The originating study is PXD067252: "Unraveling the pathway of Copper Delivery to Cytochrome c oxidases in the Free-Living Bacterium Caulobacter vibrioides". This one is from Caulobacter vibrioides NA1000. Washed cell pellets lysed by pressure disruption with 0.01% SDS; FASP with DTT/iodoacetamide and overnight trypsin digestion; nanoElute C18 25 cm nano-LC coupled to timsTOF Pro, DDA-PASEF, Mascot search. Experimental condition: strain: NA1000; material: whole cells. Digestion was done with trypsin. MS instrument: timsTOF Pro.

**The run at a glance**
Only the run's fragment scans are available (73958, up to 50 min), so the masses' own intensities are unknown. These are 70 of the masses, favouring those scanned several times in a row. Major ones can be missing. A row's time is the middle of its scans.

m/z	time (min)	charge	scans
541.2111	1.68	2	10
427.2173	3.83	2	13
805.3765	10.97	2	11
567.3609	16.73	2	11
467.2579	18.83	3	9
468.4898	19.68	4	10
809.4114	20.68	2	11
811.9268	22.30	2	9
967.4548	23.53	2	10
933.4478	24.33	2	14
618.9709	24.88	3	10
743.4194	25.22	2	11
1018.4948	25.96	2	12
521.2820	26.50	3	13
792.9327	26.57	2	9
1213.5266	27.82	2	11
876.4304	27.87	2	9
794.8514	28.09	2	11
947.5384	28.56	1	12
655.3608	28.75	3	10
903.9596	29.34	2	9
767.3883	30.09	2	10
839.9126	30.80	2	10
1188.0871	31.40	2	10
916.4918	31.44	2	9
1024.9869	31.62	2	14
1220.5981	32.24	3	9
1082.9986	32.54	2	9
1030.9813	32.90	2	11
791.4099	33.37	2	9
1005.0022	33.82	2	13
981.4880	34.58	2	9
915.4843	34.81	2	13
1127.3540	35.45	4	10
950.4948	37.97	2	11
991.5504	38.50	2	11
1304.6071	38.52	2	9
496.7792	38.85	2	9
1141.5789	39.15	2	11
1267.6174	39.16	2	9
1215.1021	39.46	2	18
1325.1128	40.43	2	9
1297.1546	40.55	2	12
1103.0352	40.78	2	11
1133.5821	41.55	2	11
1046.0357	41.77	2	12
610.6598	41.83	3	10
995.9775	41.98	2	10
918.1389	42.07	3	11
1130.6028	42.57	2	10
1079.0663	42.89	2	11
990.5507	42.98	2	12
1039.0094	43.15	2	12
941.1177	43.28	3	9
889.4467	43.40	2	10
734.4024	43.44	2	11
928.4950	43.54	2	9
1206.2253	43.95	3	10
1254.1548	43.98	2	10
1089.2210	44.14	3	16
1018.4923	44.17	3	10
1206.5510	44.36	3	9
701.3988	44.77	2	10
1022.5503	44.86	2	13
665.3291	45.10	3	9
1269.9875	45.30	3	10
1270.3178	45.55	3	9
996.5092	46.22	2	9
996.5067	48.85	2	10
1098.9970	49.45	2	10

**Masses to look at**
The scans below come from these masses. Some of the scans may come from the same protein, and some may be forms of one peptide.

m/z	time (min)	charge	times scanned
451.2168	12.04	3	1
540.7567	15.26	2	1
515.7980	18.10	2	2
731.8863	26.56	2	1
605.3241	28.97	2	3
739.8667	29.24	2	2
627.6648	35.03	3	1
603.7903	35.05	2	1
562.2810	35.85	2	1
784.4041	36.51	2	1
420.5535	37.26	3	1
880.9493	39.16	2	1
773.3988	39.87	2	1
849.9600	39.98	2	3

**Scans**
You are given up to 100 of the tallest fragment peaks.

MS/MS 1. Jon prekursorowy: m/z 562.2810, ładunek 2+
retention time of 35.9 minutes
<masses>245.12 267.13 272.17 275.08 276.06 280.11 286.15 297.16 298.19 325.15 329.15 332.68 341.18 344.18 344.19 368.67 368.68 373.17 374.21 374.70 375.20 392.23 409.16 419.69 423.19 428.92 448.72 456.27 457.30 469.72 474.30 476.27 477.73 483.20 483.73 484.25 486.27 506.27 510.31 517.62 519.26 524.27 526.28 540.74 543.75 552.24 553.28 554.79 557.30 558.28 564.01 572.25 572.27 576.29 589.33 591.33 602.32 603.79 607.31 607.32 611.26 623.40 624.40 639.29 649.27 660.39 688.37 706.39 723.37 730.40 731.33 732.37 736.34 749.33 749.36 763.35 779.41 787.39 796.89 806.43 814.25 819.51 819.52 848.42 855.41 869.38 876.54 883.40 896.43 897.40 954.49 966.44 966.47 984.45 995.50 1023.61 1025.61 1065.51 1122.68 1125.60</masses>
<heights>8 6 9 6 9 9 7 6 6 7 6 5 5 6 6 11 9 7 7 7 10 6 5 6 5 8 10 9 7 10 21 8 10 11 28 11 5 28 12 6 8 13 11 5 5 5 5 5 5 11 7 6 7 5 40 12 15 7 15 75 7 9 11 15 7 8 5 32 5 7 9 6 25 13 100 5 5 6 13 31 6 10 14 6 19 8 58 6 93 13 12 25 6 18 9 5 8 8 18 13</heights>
Likeliest peptide: AGVFC(+57.02)DLVSR (confident)
From: TonB-dependent outer membrane receptor (CCNA_01695, A0A0H3C771)
Peak annotations: y4 = 474.30, y5 +D = 589.33, y6 +C(+57.02) = 749.36, y7 +F = 896.43, y7^2 = 448.72, y8 +V = 995.50, b4 = 375.20, b7 +C(+57.02)DL = 763.35, y3-17 = 344.19, prec-18^2 = 553.28

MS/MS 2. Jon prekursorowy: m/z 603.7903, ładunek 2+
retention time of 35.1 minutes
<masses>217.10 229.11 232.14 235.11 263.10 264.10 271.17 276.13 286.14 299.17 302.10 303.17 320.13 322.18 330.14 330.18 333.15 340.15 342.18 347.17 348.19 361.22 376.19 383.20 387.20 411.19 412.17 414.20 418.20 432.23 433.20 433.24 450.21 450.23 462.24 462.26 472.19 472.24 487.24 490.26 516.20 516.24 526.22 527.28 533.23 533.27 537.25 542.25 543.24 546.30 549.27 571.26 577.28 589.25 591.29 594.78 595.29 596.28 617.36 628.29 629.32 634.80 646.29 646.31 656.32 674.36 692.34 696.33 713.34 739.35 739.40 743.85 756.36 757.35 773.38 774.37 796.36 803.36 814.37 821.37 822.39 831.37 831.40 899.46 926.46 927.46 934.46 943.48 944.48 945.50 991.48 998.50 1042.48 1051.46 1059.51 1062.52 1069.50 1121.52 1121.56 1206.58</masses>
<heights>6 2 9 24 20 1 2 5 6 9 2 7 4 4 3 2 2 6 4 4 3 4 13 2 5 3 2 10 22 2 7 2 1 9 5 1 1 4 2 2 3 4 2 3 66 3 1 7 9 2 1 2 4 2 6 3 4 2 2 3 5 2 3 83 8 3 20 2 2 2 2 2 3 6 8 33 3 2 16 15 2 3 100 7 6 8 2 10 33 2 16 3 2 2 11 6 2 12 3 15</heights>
Likeliest peptide: FDLGQIDADGR (confident)
From: DnaJ-class molecular chaperone (CCNA_02860, A0A0H3CBN0)
Peak annotations: y2 +GR = 232.14, y3 +D = 347.17, y4 +A = 418.20, y5 +D = 533.23, y6 +I = 646.31, y7 +Q = 774.37, y8 +G = 831.40, y9 +L = 944.48, y10 +D = 1059.51, b2 +FD = 263.10, b3 +L = 376.19, b4 +G = 433.20, b6 +QI = 674.36, y3-17 = 330.14, y5-17 = 516.20, y6-18 = 628.29, y7-18 = 756.36, y7-17 = 757.35, y8-17 = 814.37, y9-18 = 926.46, y9-17 = 927.46, y10-17 = 1042.48, a2 = 235.11, a3 = 348.19, prec-18^2 = 594.78, prec = 1206.58, internal DLG = 286.14, internal LGQ = 299.17, internal DAD = 302.10, internal DLGQ = 414.20

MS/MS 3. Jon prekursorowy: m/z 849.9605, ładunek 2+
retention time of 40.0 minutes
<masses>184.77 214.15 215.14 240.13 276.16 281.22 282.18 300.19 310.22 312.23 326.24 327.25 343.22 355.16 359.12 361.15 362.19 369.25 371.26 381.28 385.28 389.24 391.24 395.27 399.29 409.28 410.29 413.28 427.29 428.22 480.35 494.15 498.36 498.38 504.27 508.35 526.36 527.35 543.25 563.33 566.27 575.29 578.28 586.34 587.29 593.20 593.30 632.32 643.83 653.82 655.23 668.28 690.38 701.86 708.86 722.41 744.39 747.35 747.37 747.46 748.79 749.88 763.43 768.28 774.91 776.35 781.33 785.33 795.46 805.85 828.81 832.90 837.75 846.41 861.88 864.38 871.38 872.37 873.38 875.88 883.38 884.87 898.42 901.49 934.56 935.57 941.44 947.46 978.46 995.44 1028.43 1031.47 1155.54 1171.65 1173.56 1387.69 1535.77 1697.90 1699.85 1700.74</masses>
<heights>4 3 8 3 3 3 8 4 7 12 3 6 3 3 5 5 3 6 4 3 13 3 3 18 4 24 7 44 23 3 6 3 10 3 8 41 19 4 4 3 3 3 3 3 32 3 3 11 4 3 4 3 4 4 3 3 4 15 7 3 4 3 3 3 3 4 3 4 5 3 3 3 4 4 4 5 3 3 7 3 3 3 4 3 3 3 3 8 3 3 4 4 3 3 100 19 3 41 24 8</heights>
Likeliest peptide: LVVTLPETVDQDLEK (confident)
From: DnaJ-class molecular chaperone (CCNA_02860, A0A0H3CBN0)
Peak annotations: y2 +EK = 276.16, y3 +L = 389.24, y4 +D = 504.27, y5 +Q = 632.32, y6 +D = 747.35, y7 +V = 846.41, y8 +T = 947.46, y10 +PE = 1173.56, y10^2 = 587.29, y11^2 +L = 643.83, y12 +T = 1387.69, b3 +LVV = 312.23, b4 +T = 413.28, b5 +L = 526.36, y10-18 = 1155.54, y10-18^2 = 578.28, b4-18 = 395.27, b5-18 = 508.35, b9-18 = 934.56, b14-17 = 1535.77, a4 = 385.28, a5 = 498.36, internal TL = 215.14, internal DQD = 359.12

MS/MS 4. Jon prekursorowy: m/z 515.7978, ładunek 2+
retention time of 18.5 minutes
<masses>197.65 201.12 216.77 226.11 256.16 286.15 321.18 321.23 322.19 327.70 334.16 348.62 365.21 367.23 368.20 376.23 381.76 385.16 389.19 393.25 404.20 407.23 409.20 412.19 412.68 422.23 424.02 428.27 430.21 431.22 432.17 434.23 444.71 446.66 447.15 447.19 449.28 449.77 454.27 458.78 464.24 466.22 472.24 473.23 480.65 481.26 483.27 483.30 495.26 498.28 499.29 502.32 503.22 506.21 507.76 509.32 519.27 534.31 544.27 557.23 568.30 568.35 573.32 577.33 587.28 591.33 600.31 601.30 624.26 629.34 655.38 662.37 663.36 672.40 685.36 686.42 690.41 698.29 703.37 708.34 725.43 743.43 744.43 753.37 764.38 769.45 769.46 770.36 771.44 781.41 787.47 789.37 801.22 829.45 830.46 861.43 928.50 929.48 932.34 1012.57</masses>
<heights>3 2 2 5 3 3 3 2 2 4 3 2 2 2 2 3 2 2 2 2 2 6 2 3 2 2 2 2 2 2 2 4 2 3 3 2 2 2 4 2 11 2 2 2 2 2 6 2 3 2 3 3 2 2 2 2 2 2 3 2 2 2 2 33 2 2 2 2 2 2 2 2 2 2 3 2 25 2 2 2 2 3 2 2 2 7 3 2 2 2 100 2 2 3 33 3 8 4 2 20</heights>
Likeliest peptide: DKPILTTSR (confident)
From: TonB-dependent outer membrane receptor (CCNA_01695, A0A0H3C771)
Peak annotations: y4 = 464.24, y5 +L = 577.33, y6 +I = 690.41, y7 +P = 787.47, b4 = 454.27, b7 +LTT = 769.45, y6-18 = 672.40, y7-18 = 769.46, y8-18^2 = 449.28, y8-17^2 = 449.77, b2-18 = 226.11

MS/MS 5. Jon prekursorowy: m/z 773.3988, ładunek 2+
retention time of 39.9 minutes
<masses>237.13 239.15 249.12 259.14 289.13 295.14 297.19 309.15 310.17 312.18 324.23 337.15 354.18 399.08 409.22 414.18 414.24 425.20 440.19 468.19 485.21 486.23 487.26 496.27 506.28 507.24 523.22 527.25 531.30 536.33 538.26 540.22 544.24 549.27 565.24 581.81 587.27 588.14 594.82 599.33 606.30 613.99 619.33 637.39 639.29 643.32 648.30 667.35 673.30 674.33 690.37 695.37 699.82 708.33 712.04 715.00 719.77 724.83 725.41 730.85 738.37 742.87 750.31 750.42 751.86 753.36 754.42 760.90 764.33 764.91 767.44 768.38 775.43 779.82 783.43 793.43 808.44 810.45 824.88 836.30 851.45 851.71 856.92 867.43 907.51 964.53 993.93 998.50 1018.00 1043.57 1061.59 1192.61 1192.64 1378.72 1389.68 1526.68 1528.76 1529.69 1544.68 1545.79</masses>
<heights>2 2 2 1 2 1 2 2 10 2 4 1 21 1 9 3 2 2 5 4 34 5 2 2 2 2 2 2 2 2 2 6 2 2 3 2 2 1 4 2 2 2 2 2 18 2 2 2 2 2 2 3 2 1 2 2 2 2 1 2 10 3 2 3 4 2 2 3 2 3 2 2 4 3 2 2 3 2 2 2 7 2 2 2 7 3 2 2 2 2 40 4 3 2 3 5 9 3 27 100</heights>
Likeliest peptide: PAANMPILVVDDYK (confident)
From: Chemotaxis protein cheY (cheY, A0A0H3C473)
Peak annotations: y2 +YK = 310.17, y3 +D = 425.20, y4 +D = 540.22, y5 +V = 639.29, y6 +V = 738.37, y7 +L = 851.45, y8 +I = 964.53, y9 +P = 1061.59, y9^2 = 531.30, y10 +M = 1192.64, b4 = 354.18, b5 +M = 485.21, b7 +PI = 695.37, b8 +L = 808.44, b9 +V = 907.51, y9-18 = 1043.57, b4-17 = 337.15, b5-17 = 468.19, b6-17 = 565.24, a7 = 667.35, prec = 1545.79, internal ANMP = 414.18, internal PILVVD = 637.39

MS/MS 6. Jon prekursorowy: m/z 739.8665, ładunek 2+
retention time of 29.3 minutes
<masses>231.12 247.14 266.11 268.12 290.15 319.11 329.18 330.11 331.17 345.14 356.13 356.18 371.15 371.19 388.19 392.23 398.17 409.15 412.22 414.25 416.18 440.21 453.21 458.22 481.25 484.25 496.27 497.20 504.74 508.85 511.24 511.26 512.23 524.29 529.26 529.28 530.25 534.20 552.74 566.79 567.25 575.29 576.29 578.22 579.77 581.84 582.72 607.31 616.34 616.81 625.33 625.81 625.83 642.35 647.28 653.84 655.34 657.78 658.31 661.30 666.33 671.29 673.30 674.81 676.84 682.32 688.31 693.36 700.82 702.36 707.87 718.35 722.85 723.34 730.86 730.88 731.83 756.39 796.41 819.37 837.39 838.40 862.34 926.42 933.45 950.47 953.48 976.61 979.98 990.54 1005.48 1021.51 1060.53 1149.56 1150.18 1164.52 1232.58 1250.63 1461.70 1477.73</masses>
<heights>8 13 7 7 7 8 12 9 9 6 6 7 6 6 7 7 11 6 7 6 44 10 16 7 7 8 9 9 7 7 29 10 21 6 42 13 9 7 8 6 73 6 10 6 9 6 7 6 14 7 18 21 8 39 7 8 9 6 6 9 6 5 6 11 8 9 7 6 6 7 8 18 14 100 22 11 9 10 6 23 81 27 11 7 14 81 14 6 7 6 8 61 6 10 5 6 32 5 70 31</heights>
Likeliest peptide: IDTQALNGVNYDR (confident)
From: TonB-dependent outer membrane receptor (CCNA_01695, A0A0H3C771)
Peak annotations: y2 +DR = 290.15, y3 +Y = 453.21, y4 +N = 567.25, y5 +V = 666.33, y6 +G = 723.34, y7 +N = 837.39, y8 +L = 950.47, y9 +A = 1021.51, y9^2 = 511.26, y10 +Q = 1149.56, y10^2 = 575.29, y11 +T = 1250.63, y11^2 = 625.81, b4 = 458.22, b5 +A = 529.26, b6 +L = 642.35, b7 +N = 756.39, y7-18 = 819.37, y8-17 = 933.45, y11-18 = 1232.58, y11-18^2 = 616.81, y12-17^2 = 674.81, b4-18 = 440.21, b5-17 = 512.23, prec-18^2 = 730.86, internal DTQ = 345.14, internal DTQA = 416.18

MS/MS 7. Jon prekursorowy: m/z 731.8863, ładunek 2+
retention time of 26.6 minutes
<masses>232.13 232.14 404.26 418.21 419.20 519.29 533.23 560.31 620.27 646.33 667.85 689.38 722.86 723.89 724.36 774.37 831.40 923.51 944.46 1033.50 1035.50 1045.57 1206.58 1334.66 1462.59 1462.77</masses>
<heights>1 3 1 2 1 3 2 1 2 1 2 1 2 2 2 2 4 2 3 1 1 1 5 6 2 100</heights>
Against scan 2, the neutral mass is about 256.19 Da heavier. Recurring here: that scan's y2, y4, y5, y6, y7, y8 and y9. Shifted by that mass: that scan's b2 to 519.29 (b4 here).
Likeliest peptide: KKFDLGQIDADGR (confident)
From: DnaJ-class molecular chaperone (CCNA_02860, A0A0H3CBN0)
Peak annotations: y2 +GR = 232.14, y4 +AD = 418.21, y5 +D = 533.23, y6 +I = 646.33, y7 +Q = 774.37, y8 +G = 831.40, y9 +L = 944.46, y11 +FD = 1206.58, y12 +K = 1334.66, b3 +KKF = 404.26, b4 +D = 519.29, b9 = 1045.57, prec = 1462.77

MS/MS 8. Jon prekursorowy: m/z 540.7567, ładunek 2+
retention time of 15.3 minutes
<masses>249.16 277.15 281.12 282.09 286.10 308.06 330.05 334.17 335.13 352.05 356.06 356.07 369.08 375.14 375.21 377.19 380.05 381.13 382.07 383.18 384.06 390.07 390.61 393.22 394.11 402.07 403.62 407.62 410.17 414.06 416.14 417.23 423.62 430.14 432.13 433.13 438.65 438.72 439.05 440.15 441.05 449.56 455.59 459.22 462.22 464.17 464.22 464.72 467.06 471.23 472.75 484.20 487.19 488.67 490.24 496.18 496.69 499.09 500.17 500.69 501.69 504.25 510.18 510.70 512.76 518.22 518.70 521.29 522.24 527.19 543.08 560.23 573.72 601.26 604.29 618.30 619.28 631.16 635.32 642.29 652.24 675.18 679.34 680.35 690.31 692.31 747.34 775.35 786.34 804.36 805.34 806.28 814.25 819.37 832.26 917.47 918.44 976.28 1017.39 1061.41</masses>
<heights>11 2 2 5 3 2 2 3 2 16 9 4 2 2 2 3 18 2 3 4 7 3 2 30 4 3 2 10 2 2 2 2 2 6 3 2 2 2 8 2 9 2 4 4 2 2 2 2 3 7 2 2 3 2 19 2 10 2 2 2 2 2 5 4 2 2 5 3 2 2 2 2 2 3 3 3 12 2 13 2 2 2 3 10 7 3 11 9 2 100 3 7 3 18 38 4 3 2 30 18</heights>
Likeliest peptide: YLGGAEGSGNR (confident)
From: TonB-dependent outer membrane receptor (CCNA_01695, A0A0H3C771)
Peak annotations: y5 = 490.24, y6 +E = 619.28, y7 +A = 690.31, y8 +G = 747.34, y9 +G = 804.36, y10^2 +L = 459.22, b2 +YL = 277.15, y9-18 = 786.34, a2 = 249.16

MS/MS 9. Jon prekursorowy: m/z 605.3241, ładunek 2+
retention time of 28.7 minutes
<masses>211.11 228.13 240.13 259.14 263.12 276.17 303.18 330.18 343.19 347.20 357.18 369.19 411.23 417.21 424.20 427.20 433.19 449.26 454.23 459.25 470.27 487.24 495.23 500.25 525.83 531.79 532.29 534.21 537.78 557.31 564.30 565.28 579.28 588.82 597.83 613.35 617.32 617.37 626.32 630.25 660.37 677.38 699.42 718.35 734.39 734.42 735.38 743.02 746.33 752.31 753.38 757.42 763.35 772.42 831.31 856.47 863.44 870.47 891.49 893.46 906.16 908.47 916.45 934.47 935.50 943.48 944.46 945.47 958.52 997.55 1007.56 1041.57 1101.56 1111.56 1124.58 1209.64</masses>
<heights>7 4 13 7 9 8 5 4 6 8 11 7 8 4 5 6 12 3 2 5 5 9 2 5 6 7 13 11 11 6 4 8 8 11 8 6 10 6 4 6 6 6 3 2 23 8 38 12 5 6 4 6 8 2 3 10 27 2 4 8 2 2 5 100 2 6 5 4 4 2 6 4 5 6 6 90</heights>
Likeliest peptide: FKAEGLFNQR (confident)
From: TonB-dependent outer membrane receptor (CCNA_01695, A0A0H3C771)
Peak annotations: y2 +QR = 303.18, y4 +FN = 564.30, y5 +L = 677.38, y6 +G = 734.39, y7 +E = 863.44, y8 +A = 934.47, y9^2 +K = 531.79, b2 +FK = 276.17, b3 +A = 347.20, b8^2 = 454.23, y8-18 = 916.45, b2-17 = 259.14, b3-17 = 330.18

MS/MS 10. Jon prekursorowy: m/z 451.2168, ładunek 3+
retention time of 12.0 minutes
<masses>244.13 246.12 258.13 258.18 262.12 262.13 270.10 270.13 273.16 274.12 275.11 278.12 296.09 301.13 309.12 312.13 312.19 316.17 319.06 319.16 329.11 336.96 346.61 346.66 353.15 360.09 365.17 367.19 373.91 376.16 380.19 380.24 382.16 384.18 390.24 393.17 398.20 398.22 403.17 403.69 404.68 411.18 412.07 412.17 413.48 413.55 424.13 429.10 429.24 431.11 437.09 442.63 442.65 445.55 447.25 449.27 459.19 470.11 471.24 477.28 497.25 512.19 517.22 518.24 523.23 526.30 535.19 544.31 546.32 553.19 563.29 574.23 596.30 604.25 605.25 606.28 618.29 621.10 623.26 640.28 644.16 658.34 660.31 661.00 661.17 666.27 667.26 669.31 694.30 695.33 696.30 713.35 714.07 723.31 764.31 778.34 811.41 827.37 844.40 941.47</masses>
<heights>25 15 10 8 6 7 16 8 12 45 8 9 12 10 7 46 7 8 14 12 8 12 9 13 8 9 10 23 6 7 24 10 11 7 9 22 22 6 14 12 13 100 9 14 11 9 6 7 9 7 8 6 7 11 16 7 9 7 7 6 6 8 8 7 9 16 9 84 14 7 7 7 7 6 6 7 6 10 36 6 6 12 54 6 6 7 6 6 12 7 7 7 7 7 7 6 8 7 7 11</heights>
Likeliest peptide: no confident match

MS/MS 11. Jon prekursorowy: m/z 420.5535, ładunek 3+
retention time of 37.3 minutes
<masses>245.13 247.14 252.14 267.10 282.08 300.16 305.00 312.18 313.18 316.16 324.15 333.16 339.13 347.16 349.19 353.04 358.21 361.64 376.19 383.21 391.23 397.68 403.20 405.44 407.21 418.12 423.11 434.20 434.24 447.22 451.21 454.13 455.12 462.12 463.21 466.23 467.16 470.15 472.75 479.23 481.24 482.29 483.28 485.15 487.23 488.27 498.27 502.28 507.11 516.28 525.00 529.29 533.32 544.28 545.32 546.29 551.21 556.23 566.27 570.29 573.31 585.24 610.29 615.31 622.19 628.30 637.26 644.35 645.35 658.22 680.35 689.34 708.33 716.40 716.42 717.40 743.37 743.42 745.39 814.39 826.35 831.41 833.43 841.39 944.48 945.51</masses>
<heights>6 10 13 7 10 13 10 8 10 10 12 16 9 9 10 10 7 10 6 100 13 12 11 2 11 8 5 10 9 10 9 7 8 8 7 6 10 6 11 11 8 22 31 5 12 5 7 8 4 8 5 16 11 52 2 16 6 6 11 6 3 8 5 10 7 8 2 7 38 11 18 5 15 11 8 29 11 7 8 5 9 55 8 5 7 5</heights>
Likeliest peptide: APFIDAYVAHR (confident)
From: Hydroxyacylglutathione hydrolase (CCNA_00971, A0A0H3C530)
Peak annotations: y2 +HR = 312.18, y3 +A = 383.21, y4 +V = 482.29, y5 +Y = 645.35, y6 +A = 716.40, y7 +D = 831.41, y8 +I = 944.48, y8^2 = 472.75, y9^2 +F = 546.29, b3 +APF = 316.16, b5 +ID = 544.28, b6 +A = 615.31, y7-17 = 814.39, y7-18^2 = 407.21, internal IDA = 300.16, internal PFI = 358.21, internal FID = 376.19

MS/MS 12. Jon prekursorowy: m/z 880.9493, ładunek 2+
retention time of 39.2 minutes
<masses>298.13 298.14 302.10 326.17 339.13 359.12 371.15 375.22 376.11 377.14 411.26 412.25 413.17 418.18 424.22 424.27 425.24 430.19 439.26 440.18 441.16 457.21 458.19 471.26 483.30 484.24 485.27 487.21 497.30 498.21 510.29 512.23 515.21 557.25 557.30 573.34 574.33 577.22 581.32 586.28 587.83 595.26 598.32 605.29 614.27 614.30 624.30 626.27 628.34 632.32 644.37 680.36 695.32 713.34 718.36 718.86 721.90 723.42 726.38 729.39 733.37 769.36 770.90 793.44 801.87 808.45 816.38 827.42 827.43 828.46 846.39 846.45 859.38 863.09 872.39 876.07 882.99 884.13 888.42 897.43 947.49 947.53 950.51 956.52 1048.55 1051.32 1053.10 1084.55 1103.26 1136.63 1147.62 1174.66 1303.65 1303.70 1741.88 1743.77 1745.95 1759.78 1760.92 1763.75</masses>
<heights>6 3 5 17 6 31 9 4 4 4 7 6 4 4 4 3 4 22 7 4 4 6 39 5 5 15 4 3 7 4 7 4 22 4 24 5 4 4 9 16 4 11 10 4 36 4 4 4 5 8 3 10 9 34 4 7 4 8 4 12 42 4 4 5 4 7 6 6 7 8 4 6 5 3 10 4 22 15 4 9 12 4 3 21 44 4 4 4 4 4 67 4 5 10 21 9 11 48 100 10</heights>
Likeliest peptide: DADGVGVVTTITEQDLK (confident)
From: TonB-dependent outer membrane receptor (CCNA_01695, A0A0H3C771)
Peak annotations: y3 +DLK = 375.22, y5 +EQ = 632.32, y6 +T = 733.37, y7 +I = 846.45, y8 +T = 947.49, y9 +T = 1048.55, y10 +V = 1147.62, y12 +GV = 1303.70, b3 +DAD = 302.10, b4 +G = 359.12, b5 +V = 458.19, b6 +G = 515.21, b7 +V = 614.27, b8 +V = 713.34, y4-18 = 485.27, y14-17^2 = 721.90, b5-18 = 440.18, b8-18 = 695.32, b10-18 = 897.43, a5 = 430.19, a7 = 586.28

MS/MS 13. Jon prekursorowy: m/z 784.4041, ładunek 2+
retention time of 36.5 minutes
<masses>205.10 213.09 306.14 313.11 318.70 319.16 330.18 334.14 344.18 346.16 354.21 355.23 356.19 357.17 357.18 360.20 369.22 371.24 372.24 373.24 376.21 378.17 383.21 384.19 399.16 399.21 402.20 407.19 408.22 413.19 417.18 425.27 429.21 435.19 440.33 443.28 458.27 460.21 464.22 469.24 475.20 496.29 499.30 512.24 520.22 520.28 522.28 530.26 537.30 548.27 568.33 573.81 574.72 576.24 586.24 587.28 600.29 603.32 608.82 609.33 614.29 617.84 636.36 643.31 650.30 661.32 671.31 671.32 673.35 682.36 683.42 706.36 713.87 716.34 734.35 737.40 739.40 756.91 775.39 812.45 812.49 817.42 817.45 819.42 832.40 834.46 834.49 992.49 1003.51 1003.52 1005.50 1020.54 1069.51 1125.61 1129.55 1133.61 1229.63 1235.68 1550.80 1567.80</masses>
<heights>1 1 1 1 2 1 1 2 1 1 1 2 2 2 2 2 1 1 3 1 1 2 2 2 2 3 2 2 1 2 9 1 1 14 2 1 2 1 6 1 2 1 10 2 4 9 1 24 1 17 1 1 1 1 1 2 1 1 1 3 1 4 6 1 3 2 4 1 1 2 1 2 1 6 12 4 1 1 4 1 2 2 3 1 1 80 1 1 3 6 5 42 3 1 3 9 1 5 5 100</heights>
Likeliest peptide: GFETLWPTHGAPVR (confident)
From: Hydroxyacylglutathione hydrolase (CCNA_00971, A0A0H3C530)
Peak annotations: y3 +PVR = 371.24, y5 +GA = 499.30, y6 +H = 636.36, y7 +T = 737.40, y8 +P = 834.46, y9 +W = 1020.54, y10 +L = 1133.61, y11^2 +T = 617.84, y12^2 +E = 682.36, b2 +GF = 205.10, b3 +E = 334.14, b4 +T = 435.19, b5 +L = 548.27, b6 +W = 734.35, b9 +PTH = 1069.51, y3-17 = 354.21, y7-18^2 = 360.20, y8-17 = 817.42, y9-17 = 1003.51, y11-18^2 = 608.82, y11-17^2 = 609.33, y12-18^2 = 673.35, b4-18 = 417.18, b5-18 = 530.26, b6-18 = 716.34, a3 = 306.14, a4 = 407.19, a5 = 520.28, a6 = 706.36, prec-18^2 = 775.39, prec = 1567.80, internal FET = 378.17, internal PTHGA = 464.22

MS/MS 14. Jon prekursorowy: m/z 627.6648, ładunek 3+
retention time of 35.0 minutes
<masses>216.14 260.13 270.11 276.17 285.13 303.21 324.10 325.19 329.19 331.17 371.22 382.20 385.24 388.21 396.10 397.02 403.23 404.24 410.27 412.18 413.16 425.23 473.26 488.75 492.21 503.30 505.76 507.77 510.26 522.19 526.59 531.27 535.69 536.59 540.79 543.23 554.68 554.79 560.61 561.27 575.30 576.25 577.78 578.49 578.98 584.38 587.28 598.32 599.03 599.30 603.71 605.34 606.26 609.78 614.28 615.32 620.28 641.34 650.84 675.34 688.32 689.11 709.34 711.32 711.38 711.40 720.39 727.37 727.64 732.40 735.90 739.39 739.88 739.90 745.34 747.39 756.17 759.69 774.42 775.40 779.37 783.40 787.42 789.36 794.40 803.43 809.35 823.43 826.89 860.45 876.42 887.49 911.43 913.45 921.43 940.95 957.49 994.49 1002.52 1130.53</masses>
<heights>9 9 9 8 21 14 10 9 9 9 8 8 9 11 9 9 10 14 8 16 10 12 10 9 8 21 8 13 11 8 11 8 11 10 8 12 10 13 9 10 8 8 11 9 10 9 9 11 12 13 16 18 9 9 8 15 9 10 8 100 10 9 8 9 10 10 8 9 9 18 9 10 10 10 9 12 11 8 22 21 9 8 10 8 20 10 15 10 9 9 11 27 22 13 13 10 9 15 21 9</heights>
Likeliest peptide: FKQVSAAFDIVGDAEKR (confident)
From: DnaJ-class molecular chaperone (CCNA_02860, A0A0H3CBN0)
Peak annotations: y6 = 675.34, y7 +V = 774.42, y8 +I = 887.49, y9 +D = 1002.52, y10^2 +F = 575.30, y14^2 = 739.39, y15^2 +Q = 803.43, b2 +FK = 276.17, b3 +Q = 404.24, b4 +V = 503.30, b7 +SAA = 732.40, b9 +FD = 994.49, y15-18^2 = 794.40, b9-18^2 = 488.75

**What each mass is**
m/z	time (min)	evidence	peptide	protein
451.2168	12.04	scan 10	unlabelled	-
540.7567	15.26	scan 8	YLGGAEGSGNR	TonB-dependent outer membrane receptor (A0A0H3C771)
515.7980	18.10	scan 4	DKPILTTSR	TonB-dependent outer membrane receptor (A0A0H3C771)
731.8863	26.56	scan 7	KKFDLGQIDADGR	DnaJ-class molecular chaperone (A0A0H3CBN0)
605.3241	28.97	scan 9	FKAEGLFNQR	TonB-dependent outer membrane receptor (A0A0H3C771)
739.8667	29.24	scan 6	IDTQALNGVNYDR	TonB-dependent outer membrane receptor (A0A0H3C771)
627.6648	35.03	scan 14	FKQVSAAFDIVGDAEKR	DnaJ-class molecular chaperone (A0A0H3CBN0)
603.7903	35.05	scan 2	FDLGQIDADGR	DnaJ-class molecular chaperone (A0A0H3CBN0)
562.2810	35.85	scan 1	AGVFC(+57.02)DLVSR	TonB-dependent outer membrane receptor (A0A0H3C771)
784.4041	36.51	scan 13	GFETLWPTHGAPVR	Hydroxyacylglutathione hydrolase (A0A0H3C530)
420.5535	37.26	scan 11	APFIDAYVAHR	Hydroxyacylglutathione hydrolase (A0A0H3C530)
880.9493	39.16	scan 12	DADGVGVVTTITEQDLK	TonB-dependent outer membrane receptor (A0A0H3C771)
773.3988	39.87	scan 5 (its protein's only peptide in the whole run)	PAANMPILVVDDYK	cheY (rests on one peptide)
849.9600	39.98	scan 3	LVVTLPETVDQDLEK	DnaJ-class molecular chaperone (A0A0H3CBN0)

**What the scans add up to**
- Scans 1, 4, 6, 8, 9 and 12: 6 peptides of TonB-dependent outer membrane receptor (CCNA_01695, A0A0H3C771). These scans cover residues 64-80, 120-130, 238-246, 351-360, 465-477 and 777-786 of its 970 residues.
- Scans 2, 3, 7 and 14: 4 peptides of DnaJ-class molecular chaperone (CCNA_02860, A0A0H3CBN0). These scans cover residues 46-75 and 284-298 of its 314 residues.
- Scans 11 and 13: 2 peptides of Hydroxyacylglutathione hydrolase (CCNA_00971, A0A0H3C530). These scans cover residues 202-215 and 218-228 of its 297 residues.